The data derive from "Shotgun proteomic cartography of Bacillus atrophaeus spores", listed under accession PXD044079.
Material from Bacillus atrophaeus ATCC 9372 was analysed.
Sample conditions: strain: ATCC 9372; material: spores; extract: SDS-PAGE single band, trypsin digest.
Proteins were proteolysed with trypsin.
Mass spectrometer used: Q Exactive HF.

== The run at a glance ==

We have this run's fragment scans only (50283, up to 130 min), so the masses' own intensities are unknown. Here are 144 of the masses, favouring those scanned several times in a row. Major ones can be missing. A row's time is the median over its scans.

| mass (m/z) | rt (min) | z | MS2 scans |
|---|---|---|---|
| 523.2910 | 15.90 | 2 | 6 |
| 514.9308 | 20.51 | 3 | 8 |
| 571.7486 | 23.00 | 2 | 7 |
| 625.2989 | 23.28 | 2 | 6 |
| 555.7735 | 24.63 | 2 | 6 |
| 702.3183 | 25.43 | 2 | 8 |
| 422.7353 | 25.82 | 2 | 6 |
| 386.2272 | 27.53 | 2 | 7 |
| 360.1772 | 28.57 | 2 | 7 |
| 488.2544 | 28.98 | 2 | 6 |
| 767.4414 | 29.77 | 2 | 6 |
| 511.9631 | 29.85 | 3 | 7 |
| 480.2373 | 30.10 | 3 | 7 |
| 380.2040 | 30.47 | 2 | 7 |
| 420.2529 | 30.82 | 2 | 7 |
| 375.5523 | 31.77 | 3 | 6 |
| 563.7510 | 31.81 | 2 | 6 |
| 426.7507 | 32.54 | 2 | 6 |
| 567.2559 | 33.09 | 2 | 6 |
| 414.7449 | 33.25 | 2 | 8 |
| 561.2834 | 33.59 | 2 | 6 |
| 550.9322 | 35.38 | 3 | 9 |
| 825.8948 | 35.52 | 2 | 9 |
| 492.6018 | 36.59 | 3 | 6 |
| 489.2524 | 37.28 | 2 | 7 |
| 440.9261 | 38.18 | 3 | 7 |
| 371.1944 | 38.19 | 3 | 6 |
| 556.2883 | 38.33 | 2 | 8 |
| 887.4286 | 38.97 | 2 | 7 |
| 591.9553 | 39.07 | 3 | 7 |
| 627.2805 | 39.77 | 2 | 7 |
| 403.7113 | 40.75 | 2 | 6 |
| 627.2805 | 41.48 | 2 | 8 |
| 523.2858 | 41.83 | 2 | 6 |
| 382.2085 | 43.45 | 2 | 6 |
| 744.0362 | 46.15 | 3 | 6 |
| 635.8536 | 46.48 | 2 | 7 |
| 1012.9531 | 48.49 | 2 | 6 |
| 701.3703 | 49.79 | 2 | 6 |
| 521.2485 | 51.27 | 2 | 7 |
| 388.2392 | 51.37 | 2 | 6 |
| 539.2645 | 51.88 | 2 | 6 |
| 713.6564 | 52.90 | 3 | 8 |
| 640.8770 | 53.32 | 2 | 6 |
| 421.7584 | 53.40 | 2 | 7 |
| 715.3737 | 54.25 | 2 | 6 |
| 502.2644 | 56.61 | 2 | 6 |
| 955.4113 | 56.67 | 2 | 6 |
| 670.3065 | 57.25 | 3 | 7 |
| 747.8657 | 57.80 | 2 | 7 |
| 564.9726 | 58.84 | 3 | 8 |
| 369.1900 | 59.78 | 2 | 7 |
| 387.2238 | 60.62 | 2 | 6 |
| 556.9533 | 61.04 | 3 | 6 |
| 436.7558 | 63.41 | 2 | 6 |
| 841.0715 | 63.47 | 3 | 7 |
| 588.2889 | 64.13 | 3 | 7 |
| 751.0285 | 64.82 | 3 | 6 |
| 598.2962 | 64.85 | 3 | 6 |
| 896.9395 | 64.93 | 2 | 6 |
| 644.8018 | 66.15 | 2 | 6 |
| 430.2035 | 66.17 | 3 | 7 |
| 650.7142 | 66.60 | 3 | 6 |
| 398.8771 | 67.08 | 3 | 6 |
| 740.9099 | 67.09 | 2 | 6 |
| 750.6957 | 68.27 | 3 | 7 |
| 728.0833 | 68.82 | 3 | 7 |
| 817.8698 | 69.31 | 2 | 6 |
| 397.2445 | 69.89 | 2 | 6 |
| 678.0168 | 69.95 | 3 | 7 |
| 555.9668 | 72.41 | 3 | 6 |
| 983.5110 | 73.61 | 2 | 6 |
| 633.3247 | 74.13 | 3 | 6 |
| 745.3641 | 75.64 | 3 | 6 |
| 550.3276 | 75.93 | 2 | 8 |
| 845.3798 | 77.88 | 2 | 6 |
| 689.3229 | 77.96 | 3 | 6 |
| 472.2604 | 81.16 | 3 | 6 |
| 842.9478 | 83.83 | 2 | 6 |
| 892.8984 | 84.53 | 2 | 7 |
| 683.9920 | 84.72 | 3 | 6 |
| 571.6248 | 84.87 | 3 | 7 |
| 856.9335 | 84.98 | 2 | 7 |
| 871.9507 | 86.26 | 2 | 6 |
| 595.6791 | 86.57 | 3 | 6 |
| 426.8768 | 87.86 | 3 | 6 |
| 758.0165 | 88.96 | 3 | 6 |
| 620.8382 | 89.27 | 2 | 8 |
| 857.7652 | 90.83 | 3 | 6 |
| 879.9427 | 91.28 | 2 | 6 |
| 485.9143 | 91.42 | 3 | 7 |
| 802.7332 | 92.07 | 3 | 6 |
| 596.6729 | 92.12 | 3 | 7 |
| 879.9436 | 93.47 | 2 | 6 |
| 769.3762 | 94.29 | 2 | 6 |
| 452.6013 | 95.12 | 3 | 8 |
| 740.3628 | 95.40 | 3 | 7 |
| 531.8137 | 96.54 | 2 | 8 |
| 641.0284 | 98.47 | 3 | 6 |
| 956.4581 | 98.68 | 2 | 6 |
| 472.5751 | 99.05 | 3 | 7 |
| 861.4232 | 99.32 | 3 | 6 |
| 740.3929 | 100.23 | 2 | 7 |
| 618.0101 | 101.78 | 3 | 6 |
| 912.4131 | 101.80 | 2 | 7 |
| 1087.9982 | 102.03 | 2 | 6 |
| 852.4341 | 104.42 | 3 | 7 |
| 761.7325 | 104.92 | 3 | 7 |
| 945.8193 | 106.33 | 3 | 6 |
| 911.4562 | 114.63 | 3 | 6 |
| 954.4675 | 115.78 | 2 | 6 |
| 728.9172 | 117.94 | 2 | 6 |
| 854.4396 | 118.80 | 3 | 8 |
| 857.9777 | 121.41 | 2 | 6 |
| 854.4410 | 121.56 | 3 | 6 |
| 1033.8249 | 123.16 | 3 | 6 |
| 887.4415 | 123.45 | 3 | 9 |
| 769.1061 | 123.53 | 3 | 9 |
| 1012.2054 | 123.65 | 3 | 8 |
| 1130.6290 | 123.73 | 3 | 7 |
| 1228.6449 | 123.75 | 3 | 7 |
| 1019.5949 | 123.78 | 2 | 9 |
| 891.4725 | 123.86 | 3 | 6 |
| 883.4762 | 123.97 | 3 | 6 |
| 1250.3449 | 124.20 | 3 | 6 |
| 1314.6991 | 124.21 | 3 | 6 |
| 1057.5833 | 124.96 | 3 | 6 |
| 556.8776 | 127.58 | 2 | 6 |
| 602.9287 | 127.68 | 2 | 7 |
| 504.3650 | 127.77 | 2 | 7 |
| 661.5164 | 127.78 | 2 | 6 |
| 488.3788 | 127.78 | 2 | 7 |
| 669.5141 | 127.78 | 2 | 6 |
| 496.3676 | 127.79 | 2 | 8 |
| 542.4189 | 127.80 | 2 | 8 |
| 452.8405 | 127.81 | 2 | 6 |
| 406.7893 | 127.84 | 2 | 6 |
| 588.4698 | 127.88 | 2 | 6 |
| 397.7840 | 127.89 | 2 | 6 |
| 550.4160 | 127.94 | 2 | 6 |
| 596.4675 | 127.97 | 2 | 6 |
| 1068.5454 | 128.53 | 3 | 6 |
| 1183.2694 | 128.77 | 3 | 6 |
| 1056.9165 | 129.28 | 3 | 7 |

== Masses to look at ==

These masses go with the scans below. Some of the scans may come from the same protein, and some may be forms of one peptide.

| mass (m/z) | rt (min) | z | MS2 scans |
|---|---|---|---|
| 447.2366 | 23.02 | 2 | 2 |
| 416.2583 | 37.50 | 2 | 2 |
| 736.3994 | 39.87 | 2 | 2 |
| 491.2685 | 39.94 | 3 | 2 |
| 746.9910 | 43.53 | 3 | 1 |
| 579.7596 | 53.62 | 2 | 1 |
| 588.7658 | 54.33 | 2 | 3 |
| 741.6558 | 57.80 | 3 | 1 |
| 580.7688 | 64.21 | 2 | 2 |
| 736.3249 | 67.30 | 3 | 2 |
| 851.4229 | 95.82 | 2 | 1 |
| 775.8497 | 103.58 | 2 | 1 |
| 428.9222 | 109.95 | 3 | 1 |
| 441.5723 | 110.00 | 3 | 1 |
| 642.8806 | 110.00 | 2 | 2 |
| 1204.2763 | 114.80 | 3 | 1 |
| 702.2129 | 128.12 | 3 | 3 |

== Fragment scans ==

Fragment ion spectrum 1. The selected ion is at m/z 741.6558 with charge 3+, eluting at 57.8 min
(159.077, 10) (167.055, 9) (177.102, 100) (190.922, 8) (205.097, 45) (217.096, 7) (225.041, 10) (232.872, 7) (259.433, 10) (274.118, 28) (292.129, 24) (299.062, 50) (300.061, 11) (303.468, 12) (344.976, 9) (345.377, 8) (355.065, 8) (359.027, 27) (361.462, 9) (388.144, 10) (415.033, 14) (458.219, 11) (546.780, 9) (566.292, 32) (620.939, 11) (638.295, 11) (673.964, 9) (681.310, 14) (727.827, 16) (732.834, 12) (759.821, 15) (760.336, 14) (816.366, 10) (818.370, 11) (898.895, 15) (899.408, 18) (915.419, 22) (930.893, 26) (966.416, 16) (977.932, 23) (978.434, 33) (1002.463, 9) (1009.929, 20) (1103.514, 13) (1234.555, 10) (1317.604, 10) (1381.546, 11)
Annotation:
566.292	y5
681.310	y6
818.370	y7
915.419	y8
458.219	y8²⁺
1002.463	y9
1103.514	y10
1234.555	y11
759.821	y13²⁺
816.366	y14²⁺
930.893	y17²⁺
966.416	y18²⁺
1009.929	y19²⁺
205.097	b2
292.129	b3
727.827	y13-CH4SO²⁺
977.932	y19-CH4SO²⁺
274.118	b3-H2O
177.102	a2
159.077	internal SA
388.144	internal DSGQ
978.434	y19-CH4SO²⁺ M+1
Peptide: GFSAGGDIHM(+15.99)MTSPHDSGQFK [probable]; else GFSAGGDIHMM(+15.99)TSPHDSGQFK [outside chance]
Source protein: Enoyl-CoA hydratase (BATR1942_02560, A0ABM5LUZ2)

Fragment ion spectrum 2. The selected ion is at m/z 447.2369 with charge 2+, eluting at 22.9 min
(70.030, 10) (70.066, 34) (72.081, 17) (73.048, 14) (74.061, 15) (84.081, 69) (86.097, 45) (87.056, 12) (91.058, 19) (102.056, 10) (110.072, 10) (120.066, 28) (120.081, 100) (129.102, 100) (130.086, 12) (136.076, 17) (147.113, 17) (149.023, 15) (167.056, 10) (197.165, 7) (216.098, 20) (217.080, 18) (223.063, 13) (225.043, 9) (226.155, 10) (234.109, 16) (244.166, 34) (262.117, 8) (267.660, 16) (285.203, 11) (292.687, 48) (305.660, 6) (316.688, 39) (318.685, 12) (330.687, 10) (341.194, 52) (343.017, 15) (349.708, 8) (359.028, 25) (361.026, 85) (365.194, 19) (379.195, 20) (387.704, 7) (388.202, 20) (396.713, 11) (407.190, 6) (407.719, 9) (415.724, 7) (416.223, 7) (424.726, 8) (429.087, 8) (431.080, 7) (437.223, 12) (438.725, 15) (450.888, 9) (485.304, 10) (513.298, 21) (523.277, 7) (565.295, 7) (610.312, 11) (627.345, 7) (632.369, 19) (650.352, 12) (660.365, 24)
Annotation:
120.066	y1
234.109	y2
285.203	b2
513.298	b4
660.365	b5
330.687	b5²⁺
387.704	b6²⁺
102.056	y1-H2O
216.098	y2-H2O
217.080	y2-NH3
379.195	b6-NH3²⁺
485.304	a4
632.369	a5
438.725	prec-NH3²⁺
70.066	imm. P
74.061	imm. T
84.081	imm. K-NH3
87.056	imm. N
120.081	imm. F
Peptide: RKPMFNT [probable]
Source protein: Enoyl-CoA hydratase (BATR1942_02560, A0ABM5LUZ2)

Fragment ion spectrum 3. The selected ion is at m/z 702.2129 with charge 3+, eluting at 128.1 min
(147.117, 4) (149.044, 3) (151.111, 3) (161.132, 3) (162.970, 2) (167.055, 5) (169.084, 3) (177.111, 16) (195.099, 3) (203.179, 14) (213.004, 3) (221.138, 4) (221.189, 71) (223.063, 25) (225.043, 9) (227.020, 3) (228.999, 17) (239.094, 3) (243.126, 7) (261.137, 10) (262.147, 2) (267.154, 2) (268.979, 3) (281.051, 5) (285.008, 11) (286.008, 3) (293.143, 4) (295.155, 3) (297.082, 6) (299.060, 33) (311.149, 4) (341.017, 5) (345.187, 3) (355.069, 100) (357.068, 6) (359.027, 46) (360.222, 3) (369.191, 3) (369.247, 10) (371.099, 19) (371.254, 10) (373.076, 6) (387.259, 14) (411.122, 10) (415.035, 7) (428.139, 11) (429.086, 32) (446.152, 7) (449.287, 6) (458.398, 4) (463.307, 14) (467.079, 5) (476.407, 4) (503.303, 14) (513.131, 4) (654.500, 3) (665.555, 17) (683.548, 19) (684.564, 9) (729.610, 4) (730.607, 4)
Annotation: no ion series assigned
Peptide: unidentified

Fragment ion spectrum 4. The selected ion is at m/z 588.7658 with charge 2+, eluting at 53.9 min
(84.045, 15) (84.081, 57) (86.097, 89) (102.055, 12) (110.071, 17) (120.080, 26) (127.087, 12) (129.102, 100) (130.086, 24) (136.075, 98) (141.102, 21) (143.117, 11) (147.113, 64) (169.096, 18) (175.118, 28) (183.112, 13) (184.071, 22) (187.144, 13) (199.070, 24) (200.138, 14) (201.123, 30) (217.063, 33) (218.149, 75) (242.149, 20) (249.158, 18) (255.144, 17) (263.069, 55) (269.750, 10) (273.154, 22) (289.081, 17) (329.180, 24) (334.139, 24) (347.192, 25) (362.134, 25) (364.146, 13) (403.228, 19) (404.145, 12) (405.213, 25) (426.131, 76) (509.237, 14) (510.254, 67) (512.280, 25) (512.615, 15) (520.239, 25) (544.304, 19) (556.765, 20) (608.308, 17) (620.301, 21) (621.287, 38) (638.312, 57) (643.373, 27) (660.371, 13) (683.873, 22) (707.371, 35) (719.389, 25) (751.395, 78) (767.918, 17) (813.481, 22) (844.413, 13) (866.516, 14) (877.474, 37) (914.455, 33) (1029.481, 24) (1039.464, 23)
Annotation:
147.113	y1
218.149	y2
347.192	y3
510.254	y4
638.312	y5
751.395	y6
914.455	y7
1029.481	y8
263.069	b2
426.131	b3
129.102	y1-H2O
130.086	y1-NH3
200.138	y2-H2O
201.123	y2-NH3
329.180	y3-H2O
620.301	y5-H2O
621.287	y5-NH3
199.070	b2-CH4SO
362.134	b3-CH4SO
556.765	prec-CH4SO²⁺
242.149	internal IQ
364.146	internal YEA
405.213	internal YIQ
520.239	internal DYIQ
84.045	imm. E-H2O
84.081	imm. K-NH3
86.097	imm. L/I
102.055	imm. E
136.075	imm. Y
Peptide: M(+15.99)DYIQYEAK [secure]
Source protein: Enoyl-CoA hydratase (BATR1942_02560, A0ABM5LUZ2)
Likely also present: GSGVGIVVGTGM(+15.99)K/2 at m/z 589.32, with y5 509.237, y6 608.308, y7 707.371, y9 877.474

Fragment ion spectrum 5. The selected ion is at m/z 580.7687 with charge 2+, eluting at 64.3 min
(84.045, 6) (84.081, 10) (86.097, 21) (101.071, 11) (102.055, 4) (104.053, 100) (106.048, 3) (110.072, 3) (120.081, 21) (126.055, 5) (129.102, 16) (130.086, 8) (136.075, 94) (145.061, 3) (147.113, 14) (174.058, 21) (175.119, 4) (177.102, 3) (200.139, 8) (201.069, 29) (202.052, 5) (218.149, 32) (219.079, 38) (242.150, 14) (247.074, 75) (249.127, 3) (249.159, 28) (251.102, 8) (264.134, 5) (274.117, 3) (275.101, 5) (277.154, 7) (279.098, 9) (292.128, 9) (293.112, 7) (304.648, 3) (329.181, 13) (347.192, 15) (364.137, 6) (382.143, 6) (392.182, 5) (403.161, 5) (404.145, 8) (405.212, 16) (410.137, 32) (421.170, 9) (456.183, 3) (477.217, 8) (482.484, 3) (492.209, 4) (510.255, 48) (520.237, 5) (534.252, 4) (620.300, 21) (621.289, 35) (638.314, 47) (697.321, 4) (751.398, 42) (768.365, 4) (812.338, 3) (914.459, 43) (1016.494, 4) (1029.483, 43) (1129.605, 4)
Relative to scan 4, the neutral mass is about 15.99 Da lighter. Recurring here: scan 4's y1, y2, y3, y4, y5, y6, y7 and y8. Shifted by that mass: that scan's b2 to 247.074, b3 to 410.137.
Annotation:
147.113	y1
218.149	y2
347.192	y3
510.255	y4
638.314	y5
751.398	y6
914.459	y7
1029.483	y8
247.074	b2
410.137	b3
129.102	y1-H2O
130.086	y1-NH3
200.139	y2-H2O
329.181	y3-H2O
620.300	y5-H2O
621.289	y5-NH3
219.079	a2
382.143	a3
242.150	internal IQ
249.159	internal YI-CO
251.102	internal DY-CO
264.134	internal QY-CO
275.101	internal YE-H2O
277.154	internal YI
279.098	internal DY
292.128	internal QY
293.112	internal YE
392.182	internal DYI
403.161	internal QYE-H2O
405.212	internal YIQ
421.170	internal QYE
492.209	internal QYEA
520.237	internal DYIQ
534.252	internal IQYE
84.045	imm. E-H2O
84.081	imm. K-NH3
86.097	imm. L/I
101.071	imm. Q
102.055	imm. E
104.053	imm. M
136.075	imm. Y
Peptide: MDYIQYEAK [secure]
Source protein: Enoyl-CoA hydratase (BATR1942_02560, A0ABM5LUZ2)

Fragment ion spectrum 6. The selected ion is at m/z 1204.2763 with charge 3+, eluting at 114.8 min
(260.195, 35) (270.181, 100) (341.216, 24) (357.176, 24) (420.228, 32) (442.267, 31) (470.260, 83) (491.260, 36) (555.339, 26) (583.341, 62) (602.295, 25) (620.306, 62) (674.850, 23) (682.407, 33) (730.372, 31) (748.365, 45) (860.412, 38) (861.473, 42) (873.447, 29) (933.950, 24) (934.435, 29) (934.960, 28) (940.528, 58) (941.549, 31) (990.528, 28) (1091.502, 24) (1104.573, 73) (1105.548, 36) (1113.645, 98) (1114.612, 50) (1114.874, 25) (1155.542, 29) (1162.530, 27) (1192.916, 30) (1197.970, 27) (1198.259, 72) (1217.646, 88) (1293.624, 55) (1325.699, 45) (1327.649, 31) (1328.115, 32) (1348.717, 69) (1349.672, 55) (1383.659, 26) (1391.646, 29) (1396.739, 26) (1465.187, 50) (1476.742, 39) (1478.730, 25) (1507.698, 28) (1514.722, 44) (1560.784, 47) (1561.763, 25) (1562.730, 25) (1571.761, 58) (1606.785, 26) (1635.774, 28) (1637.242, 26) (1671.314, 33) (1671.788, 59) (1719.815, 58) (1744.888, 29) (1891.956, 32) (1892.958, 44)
Annotation:
260.195	y2
420.228	y3
491.260	y4
620.306	y5
861.473	y7
990.528	y8
1104.573	y9
1217.646	y10
1348.717	y11
674.850	y11²⁺
1476.742	y12
1719.815	y14
860.412	y14²⁺
933.950	y15²⁺
1327.649	y22²⁺
1391.646	y23²⁺
1465.187	y24²⁺
1514.722	y25²⁺
1635.774	y27²⁺
1671.314	y28²⁺
270.181	b3
341.216	b4
470.260	b5
583.341	b6
682.407	b7
1113.645	b10
1325.699	b12
1396.739	b13
1744.888	b16
1891.956	b17
1560.784	b27²⁺
602.295	y5-H2O
730.372	y12-NH3²⁺
1562.730	y26-NH3²⁺
940.528	b9-NH3
1198.259	prec-H2O³⁺
357.176	internal LNE
1892.958	b17 M+1
Peptide: GLVAEIVFQRPDAYNAFNEQMLNELKEAC(+57.02)IK [secure]
Source protein: Enoyl-CoA hydratase (BATR1942_02560, A0ABM5LUZ2)

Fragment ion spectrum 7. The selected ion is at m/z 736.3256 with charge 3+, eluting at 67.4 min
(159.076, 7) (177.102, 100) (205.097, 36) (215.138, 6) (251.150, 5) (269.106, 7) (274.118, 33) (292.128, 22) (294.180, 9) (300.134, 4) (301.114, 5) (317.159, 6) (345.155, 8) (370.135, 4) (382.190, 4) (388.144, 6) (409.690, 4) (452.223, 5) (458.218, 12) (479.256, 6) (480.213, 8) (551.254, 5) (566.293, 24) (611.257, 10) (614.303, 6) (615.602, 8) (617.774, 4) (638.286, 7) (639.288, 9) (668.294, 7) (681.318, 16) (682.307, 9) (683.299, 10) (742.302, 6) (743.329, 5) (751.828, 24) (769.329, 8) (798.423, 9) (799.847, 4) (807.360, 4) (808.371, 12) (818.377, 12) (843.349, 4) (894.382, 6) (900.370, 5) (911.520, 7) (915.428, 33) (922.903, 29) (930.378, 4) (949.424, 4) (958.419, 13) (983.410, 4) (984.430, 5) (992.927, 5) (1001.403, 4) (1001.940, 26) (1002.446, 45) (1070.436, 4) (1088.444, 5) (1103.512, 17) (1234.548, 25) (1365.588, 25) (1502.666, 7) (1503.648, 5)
Relative to scan 1, this peptide measures about 15.99 Da lighter. Shared peaks include scan 1's y5, y6, y7, y8, y8²⁺, y9, y10 and y11. Moved by the same mass, divided by the ion's charge: scan 1's y13²⁺ to 751.828, y14²⁺ to 808.371, y17²⁺ to 922.903, y18²⁺ to 958.419, y19²⁺ to 1001.940.
Annotation:
294.180	y2
479.256	y4
566.293	y5
681.318	y6
818.377	y7
409.690	y7²⁺
915.428	y8
458.218	y8²⁺
1002.446	y9
1103.512	y10
1234.548	y11
617.774	y11²⁺
1365.588	y12
683.299	y12²⁺
1502.666	y13
751.828	y13²⁺
808.371	y14²⁺
894.382	y16²⁺
922.903	y17²⁺
958.419	y18²⁺
639.288	y18³⁺
1001.940	y19²⁺
668.294	y19³⁺
205.097	b2
292.128	b3
799.847	y14-NH3²⁺
949.424	y18-H2O²⁺
992.927	y19-H2O²⁺
274.118	b3-H2O
345.155	b4-H2O
177.102	a2
159.076	internal SA
251.150	internal IH
269.106	internal HM
301.114	internal AGGD
382.190	internal IHM
388.144	internal DSGQ
Peptide: GFSAGGDIHMMTSPHDSGQFK [secure]
Source protein: Enoyl-CoA hydratase (BATR1942_02560, A0ABM5LUZ2)

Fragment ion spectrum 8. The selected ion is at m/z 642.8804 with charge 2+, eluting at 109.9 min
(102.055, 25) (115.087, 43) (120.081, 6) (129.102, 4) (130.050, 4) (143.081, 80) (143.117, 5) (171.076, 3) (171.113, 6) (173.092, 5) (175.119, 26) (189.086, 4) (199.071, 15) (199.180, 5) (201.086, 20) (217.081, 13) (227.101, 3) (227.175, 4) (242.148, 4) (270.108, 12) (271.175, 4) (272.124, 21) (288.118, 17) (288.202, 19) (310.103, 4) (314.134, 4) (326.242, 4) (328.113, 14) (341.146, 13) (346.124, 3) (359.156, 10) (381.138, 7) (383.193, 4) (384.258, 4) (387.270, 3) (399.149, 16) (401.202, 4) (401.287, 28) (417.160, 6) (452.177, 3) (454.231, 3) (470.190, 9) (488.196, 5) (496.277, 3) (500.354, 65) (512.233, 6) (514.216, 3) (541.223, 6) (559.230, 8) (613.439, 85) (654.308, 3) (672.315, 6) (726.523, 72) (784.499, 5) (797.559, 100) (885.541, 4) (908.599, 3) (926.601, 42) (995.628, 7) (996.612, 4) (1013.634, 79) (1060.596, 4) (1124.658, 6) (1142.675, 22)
Annotation:
175.119	y1
288.202	y2
401.287	y3
500.354	y4
613.439	y5
726.523	y6
797.559	y7
926.601	y8
1013.634	y9
1142.675	y10
143.081	b2
272.124	b3
359.156	b4
488.196	b5
559.230	b6
672.315	b7
271.175	y2-NH3
384.258	y3-NH3
908.599	y8-H2O
995.628	y9-H2O
996.612	y9-NH3
1124.658	y10-H2O
341.146	b4-H2O
470.190	b5-H2O
541.223	b6-H2O
654.308	b7-H2O
115.087	a2
173.092	internal AE-CO
189.086	internal ES-CO
199.071	internal ES-H2O
199.180	internal LI-CO
201.086	internal AE
217.081	internal ES
227.175	internal LI
270.108	internal AES-H2O
288.118	internal AES
326.242	internal LIV
328.113	internal ESE-H2O
346.124	internal ESE
401.202	internal SEAL
417.160	internal AESE
102.055	imm. E
Peptide: AAESEALIVLLR [secure]
Source protein: Enoyl-CoA hydratase (BATR1942_02560, A0ABM5LUZ2)

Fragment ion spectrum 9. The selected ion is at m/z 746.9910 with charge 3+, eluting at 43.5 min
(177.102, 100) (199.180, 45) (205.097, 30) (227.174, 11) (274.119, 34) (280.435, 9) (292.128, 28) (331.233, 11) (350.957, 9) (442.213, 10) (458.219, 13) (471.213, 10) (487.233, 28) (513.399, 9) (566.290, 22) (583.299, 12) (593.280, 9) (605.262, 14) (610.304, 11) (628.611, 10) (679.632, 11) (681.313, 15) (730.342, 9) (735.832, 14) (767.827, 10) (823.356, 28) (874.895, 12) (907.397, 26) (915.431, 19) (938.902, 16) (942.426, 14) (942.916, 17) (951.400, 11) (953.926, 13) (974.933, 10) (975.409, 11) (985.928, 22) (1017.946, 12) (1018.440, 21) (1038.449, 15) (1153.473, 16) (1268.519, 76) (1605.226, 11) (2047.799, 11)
Compared with scan 1, the neutral mass is about 16.01 Da heavier. The peaks in common include that scan's b2, b3, y5, y6, y8 and y8²⁺. Shifted by that mass, divided by the ion's charge: scan 1's y13²⁺ to 767.827, y17²⁺ to 938.902, y19²⁺ to 1017.946.
Annotation:
566.290	y5
681.313	y6
915.431	y8
458.219	y8²⁺
767.827	y13²⁺
938.902	y17²⁺
1017.946	y19²⁺
205.097	b2
292.128	b3
274.119	b3-H2O
177.102	a2
1018.440	y19²⁺ M+1
Peptide: GFSAGGDIHM(+15.99)M(+15.99)TSPHDSGQFK [probable]
Source protein: Enoyl-CoA hydratase (BATR1942_02560, A0ABM5LUZ2)

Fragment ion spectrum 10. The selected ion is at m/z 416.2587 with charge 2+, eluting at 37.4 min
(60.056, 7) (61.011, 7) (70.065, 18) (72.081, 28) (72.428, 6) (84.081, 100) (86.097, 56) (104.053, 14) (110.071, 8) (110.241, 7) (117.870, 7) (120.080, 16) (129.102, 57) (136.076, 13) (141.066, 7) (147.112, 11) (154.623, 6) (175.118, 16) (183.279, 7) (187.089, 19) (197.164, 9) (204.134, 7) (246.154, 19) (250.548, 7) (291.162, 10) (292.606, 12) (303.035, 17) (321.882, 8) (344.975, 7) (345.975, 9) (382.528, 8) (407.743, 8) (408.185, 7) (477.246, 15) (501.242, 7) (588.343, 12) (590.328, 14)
Annotation:
147.112	y1
204.134	y2
291.162	y3
477.246	y4
590.328	y5
129.102	y1-H2O
407.743	prec-NH3²⁺
84.081	imm. K-NH3
86.097	imm. L/I
Peptide: KLIWSGK [secure]
Source protein: Enoyl-CoA hydratase (BATR1942_02560, A0ABM5LUZ2)

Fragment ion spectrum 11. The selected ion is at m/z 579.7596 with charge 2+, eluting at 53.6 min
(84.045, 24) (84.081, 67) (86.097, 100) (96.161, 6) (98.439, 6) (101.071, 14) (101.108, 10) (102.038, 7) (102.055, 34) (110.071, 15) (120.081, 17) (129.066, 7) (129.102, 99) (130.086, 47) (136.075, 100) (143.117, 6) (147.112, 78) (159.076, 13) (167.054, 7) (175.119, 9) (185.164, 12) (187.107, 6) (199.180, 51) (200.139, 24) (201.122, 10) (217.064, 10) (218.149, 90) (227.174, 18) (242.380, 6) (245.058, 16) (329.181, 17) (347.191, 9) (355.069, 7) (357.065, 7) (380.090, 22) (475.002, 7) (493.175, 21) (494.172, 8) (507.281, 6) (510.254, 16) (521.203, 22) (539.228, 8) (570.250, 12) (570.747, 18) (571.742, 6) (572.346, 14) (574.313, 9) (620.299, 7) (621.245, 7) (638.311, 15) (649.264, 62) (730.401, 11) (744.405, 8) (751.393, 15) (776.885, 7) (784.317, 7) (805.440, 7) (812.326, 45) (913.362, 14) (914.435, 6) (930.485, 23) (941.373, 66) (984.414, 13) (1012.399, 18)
Relative to scan 4, this peptide measures about 18.01 Da lighter. Recurring here: that scan's y1, y2, y3, y4, y5 and y6. Shifted by that mass: that scan's b2 to 245.058.
Annotation:
147.112	y1
218.149	y2
347.191	y3
510.254	y4
638.311	y5
751.393	y6
245.058	b2
521.203	b4
649.264	b5
812.326	b6
941.373	b7
1012.399	b8
129.102	y1-H2O
130.086	y1-NH3
200.139	y2-H2O
201.122	y2-NH3
329.181	y3-H2O
620.299	y5-H2O
217.064	a2
984.414	a8
570.747	prec-H2O²⁺
84.045	imm. E-H2O
84.081	imm. K-NH3
86.097	imm. L/I
101.071	imm. Q
101.108	imm. K
102.055	imm. E
136.075	imm. Y
Peptide: M(+15.99)D(-18.01)YIQYEAK [probable]
Source protein: Enoyl-CoA hydratase (BATR1942_02560, A0ABM5LUZ2)

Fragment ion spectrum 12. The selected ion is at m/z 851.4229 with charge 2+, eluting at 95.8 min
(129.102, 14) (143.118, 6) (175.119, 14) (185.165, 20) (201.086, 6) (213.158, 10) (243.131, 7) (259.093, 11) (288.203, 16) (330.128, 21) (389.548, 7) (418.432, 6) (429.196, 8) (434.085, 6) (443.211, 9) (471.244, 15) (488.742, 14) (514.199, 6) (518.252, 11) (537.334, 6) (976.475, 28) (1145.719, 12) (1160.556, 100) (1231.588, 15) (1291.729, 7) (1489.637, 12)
Annotation:
175.119	y1
288.203	y2
518.252	y4
976.475	y8
488.742	y8²⁺
1160.556	y10
1231.588	y11
213.158	b2
471.244	b4
185.165	a2
201.086	internal EA
243.131	internal IE
259.093	internal EE
330.128	internal EEA
443.211	internal IEEA
Peptide: VIEEAPSPFVDDDLR [secure]
Source protein: biotin carboxylase (BATR1942_07175, A0ABM5LXE7)

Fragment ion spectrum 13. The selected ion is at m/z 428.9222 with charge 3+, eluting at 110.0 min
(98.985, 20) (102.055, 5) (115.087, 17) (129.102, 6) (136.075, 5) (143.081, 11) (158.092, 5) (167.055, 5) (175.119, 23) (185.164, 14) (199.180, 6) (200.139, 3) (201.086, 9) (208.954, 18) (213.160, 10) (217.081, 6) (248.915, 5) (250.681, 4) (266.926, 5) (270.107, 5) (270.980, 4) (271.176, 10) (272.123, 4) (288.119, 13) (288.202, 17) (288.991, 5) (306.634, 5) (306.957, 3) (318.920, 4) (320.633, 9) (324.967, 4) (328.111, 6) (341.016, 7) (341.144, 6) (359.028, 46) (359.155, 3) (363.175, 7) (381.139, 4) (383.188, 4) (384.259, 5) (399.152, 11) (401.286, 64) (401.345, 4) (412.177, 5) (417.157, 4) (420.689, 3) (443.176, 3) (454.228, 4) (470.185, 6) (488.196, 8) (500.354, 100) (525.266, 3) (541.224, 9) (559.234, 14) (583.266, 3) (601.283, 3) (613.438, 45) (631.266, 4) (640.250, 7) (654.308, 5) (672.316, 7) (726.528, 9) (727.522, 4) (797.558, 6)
Same neutral mass as scan 8, at another charge and at about the same time. Recurring here: scan 8's b7, y1, y2, y3, y4, y5, y6 and y7.
Annotation:
175.119	y1
288.202	y2
401.286	y3
500.354	y4
250.681	y4²⁺
613.438	y5
726.528	y6
797.558	y7
143.081	b2
272.123	b3
359.155	b4
488.196	b5
559.234	b6
672.316	b7
158.092	y1-NH3
271.176	y2-NH3
384.259	y3-NH3
341.144	b4-H2O
470.185	b5-H2O
541.224	b6-H2O
654.308	b7-H2O
115.087	a2
185.164	internal IV-CO
201.086	internal AE
213.160	internal IV
217.081	internal ES
270.107	internal AES-H2O
288.119	internal AES
417.157	internal AESE
102.055	imm. E
Peptide: AAESEALIVLLR [secure]
Source protein: Enoyl-CoA hydratase (BATR1942_02560, A0ABM5LUZ2)

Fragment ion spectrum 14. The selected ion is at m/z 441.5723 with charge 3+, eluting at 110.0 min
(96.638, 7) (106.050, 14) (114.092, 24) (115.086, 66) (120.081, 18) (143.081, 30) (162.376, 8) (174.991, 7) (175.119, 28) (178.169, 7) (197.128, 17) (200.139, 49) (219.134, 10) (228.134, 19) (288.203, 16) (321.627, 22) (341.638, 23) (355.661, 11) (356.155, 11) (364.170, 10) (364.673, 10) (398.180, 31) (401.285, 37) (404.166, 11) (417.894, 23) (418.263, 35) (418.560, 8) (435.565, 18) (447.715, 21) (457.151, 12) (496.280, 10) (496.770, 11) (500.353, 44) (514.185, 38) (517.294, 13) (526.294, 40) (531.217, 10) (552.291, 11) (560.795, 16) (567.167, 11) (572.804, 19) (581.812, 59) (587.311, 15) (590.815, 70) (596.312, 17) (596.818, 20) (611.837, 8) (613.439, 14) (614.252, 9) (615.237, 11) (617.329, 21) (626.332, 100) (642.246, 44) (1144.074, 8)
Relative to scan 8, this peptide measures about 37.95 Da heavier. Shared peaks include scan 8's b2, y1, y2, y3, y4 and y5.
Annotation:
175.119	y1
288.203	y2
401.285	y3
500.353	y4
613.439	y5
526.294	y9²⁺
590.815	y10²⁺
626.332	y11²⁺
417.894	y11³⁺
143.081	b2
517.294	y9-H2O²⁺
581.812	y10-H2O²⁺
617.329	y11-H2O²⁺
115.086	a2
435.565	prec-H2O³⁺
Peptide: AAESEALIVLLR, carrying a calcium ion in place of two protons (+37.947 Da) at an undetermined site [probable]
Source protein: Enoyl-CoA hydratase (BATR1942_02560, A0ABM5LUZ2)

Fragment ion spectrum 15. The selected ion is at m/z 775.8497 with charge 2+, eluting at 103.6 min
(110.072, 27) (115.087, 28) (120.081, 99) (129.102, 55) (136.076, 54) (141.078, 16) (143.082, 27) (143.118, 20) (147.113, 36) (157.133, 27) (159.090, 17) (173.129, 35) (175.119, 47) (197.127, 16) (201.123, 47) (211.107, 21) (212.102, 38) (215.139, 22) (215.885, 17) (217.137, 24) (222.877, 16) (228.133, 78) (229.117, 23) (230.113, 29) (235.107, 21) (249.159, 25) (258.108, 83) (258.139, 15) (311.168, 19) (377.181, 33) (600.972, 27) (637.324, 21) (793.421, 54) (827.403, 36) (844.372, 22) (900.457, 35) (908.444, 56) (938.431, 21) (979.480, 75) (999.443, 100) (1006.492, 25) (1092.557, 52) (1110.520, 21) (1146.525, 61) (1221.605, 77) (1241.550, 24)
Annotation:
147.113	y1
827.403	y7
999.443	y9
1146.525	y10
143.082	b2
258.108	b3
129.102	y1-H2O
115.087	a2
230.113	a3
120.081	imm. F
136.076	imm. Y
Peptide: AADFFGDGSMYIEK [probable]
Source protein: biotin carboxylase (BATR1942_07175, A0ABM5LXE7)

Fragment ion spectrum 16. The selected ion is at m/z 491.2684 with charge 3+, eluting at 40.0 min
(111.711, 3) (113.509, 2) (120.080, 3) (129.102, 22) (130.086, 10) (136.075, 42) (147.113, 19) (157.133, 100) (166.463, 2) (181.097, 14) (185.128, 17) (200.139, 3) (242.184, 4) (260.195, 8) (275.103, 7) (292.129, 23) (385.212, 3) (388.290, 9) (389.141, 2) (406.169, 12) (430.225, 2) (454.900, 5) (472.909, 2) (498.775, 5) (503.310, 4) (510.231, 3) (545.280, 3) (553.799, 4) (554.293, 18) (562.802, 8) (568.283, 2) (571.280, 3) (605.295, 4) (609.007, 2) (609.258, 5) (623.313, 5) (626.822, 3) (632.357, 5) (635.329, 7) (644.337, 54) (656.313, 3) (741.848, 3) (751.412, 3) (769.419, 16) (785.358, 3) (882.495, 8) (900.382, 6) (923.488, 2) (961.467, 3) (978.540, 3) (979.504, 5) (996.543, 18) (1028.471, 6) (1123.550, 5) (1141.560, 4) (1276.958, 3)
Annotation:
147.113	y1
260.195	y2
388.290	y3
503.310	y4
632.357	y5
769.419	y6
385.212	y6²⁺
882.495	y7
996.543	y8
498.775	y8²⁺
562.802	y9²⁺
644.337	y10²⁺
185.128	b2
129.102	y1-H2O
130.086	y1-NH3
242.184	y2-H2O
751.412	y6-H2O
978.540	y8-H2O
979.504	y8-NH3
553.799	y9-H2O²⁺
554.293	y9-NH3²⁺
635.329	y10-H2O²⁺
157.133	a2
292.129	internal YQ
406.169	internal YQN
510.231	internal HEDK
136.075	imm. Y
Peptide: AIYQNLHEDKLK [secure]
Source protein: Enoyl-CoA hydratase (BATR1942_02560, A0ABM5LUZ2)

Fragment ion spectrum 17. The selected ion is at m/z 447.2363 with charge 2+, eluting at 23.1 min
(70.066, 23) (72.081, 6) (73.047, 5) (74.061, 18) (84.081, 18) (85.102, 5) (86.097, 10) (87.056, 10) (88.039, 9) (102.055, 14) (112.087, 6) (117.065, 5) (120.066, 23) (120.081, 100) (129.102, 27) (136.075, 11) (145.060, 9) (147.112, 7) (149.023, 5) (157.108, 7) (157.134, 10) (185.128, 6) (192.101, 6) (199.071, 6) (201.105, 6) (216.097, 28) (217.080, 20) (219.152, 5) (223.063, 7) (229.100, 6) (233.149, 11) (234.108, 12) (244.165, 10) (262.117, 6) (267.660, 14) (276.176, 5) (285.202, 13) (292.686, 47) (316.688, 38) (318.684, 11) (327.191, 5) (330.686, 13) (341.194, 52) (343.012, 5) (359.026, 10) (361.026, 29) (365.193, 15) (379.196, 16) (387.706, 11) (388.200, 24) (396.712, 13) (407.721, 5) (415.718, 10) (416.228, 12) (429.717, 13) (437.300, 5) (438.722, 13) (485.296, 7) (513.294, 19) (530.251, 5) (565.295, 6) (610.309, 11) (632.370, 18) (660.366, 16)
The same precursor as scan 2 and at about the same time. Shared peaks include that scan's b2, b4, b5, b5²⁺, b6²⁺, y1 and y2.
Annotation:
120.066	y1
234.108	y2
285.202	b2
513.294	b4
660.366	b5
330.686	b5²⁺
387.706	b6²⁺
102.055	y1-H2O
216.097	y2-H2O
217.080	y2-NH3
379.196	b6-NH3²⁺
485.296	a4
632.370	a5
438.722	prec-NH3²⁺
70.066	imm. P
74.061	imm. T
84.081	imm. K-NH3
87.056	imm. N
112.087	imm. R-NH3
120.081	imm. F
Peptide: RKPMFNT [secure]
Source protein: Enoyl-CoA hydratase (BATR1942_02560, A0ABM5LUZ2)

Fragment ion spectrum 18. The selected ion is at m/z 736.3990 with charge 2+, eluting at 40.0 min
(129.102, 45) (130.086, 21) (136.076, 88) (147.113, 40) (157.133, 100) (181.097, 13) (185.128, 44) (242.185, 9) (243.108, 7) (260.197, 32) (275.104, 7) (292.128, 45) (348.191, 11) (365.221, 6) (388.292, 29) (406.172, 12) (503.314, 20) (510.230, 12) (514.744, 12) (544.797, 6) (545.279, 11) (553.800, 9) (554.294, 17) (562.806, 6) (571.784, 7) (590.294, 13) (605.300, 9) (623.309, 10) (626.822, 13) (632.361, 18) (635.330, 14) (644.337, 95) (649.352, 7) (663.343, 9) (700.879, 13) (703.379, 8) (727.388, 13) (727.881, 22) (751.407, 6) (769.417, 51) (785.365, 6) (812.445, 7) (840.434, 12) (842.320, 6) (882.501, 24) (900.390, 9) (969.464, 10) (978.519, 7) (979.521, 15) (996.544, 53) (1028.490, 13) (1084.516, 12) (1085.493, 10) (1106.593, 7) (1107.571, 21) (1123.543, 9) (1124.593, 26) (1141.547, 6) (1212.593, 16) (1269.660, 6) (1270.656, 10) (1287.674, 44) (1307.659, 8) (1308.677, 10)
Same neutral mass as scan 16, in a different charge state and at about the same time. Shared peaks include that scan's y3, y4, y5, y6, y7, y8, y9²⁺ and y10²⁺.
Annotation:
147.113	y1
260.197	y2
388.292	y3
503.314	y4
632.361	y5
769.417	y6
882.501	y7
996.544	y8
1124.593	y9
562.806	y9²⁺
1287.674	y10
644.337	y10²⁺
700.879	y11²⁺
185.128	b2
348.191	b3
590.294	b5
703.379	b6
840.434	b7
969.464	b8
1084.516	b9
1212.593	b10
663.343	b11²⁺
129.102	y1-H2O
130.086	y1-NH3
242.185	y2-H2O
751.407	y6-H2O
978.519	y8-H2O
979.521	y8-NH3
1106.593	y9-H2O
1107.571	y9-NH3
553.800	y9-H2O²⁺
554.294	y9-NH3²⁺
1269.660	y10-H2O
1270.656	y10-NH3
635.330	y10-H2O²⁺
1307.659	b11-H2O
1308.677	b11-NH3
157.133	a2
812.445	a7
727.388	prec-H2O²⁺
727.881	prec-NH3²⁺
243.108	internal QN
292.128	internal YQ
406.172	internal YQN
510.230	internal HEDK
136.076	imm. Y
Peptide: AIYQNLHEDKLK [secure]
Source protein: Enoyl-CoA hydratase (BATR1942_02560, A0ABM5LUZ2)

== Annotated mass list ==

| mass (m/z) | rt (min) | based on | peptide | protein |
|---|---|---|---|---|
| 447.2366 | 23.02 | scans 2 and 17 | RKPMFNT | Enoyl-CoA hydratase (A0ABM5LUZ2) |
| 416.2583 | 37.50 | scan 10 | KLIWSGK | Enoyl-CoA hydratase (A0ABM5LUZ2) |
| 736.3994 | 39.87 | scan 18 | AIYQNLHEDKLK | Enoyl-CoA hydratase (A0ABM5LUZ2) |
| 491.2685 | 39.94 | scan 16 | AIYQNLHEDKLK | Enoyl-CoA hydratase (A0ABM5LUZ2) |
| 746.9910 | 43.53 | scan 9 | GFSAGGDIHM(+15.99)M(+15.99)TSPHDSGQFK | Enoyl-CoA hydratase (A0ABM5LUZ2) |
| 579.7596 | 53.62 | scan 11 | M(+15.99)D(-18.01)YIQYEAK | Enoyl-CoA hydratase (A0ABM5LUZ2) |
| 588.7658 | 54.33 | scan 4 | M(+15.99)DYIQYEAK | Enoyl-CoA hydratase (A0ABM5LUZ2) |
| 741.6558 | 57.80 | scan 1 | GFSAGGDIHM(+15.99)MTSPHDSGQFK (site uncertain) | Enoyl-CoA hydratase (A0ABM5LUZ2) |
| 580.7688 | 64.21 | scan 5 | MDYIQYEAK | Enoyl-CoA hydratase (A0ABM5LUZ2) |
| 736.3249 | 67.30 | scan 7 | GFSAGGDIHMMTSPHDSGQFK | Enoyl-CoA hydratase (A0ABM5LUZ2) |
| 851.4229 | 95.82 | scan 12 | VIEEAPSPFVDDDLR | biotin carboxylase (A0ABM5LXE7) |
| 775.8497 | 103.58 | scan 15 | AADFFGDGSMYIEK | biotin carboxylase (A0ABM5LXE7) |
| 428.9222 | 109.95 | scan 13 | AAESEALIVLLR | Enoyl-CoA hydratase (A0ABM5LUZ2) |
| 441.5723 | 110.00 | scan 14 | AAESEALIVLLR with a calcium ion in place of two protons (+37.947 Da); the site is not settled | Enoyl-CoA hydratase (A0ABM5LUZ2) |
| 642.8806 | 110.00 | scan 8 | AAESEALIVLLR | Enoyl-CoA hydratase (A0ABM5LUZ2) |
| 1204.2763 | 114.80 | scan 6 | GLVAEIVFQRPDAYNAFNEQMLNELKEAC(+57.02)IK | Enoyl-CoA hydratase (A0ABM5LUZ2) |
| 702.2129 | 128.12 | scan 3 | unknown | - |

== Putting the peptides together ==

- Scans 1, 2, 4, 5, 6, 7, 8, 9, 10, 11, 13, 14, 16, 17 and 18: 7 peptides of Enoyl-CoA hydratase (BATR1942_02560, A0ABM5LUZ2). These scans cover residues 1-52, 57-77, 157-163, 208-219 and 249-255 of its 255 residues.
- Scans 12 and 15: 2 peptides of biotin carboxylase (BATR1942_07175, A0ABM5LXE7). These scans cover residues 189-202 and 239-253 of its 443 residues.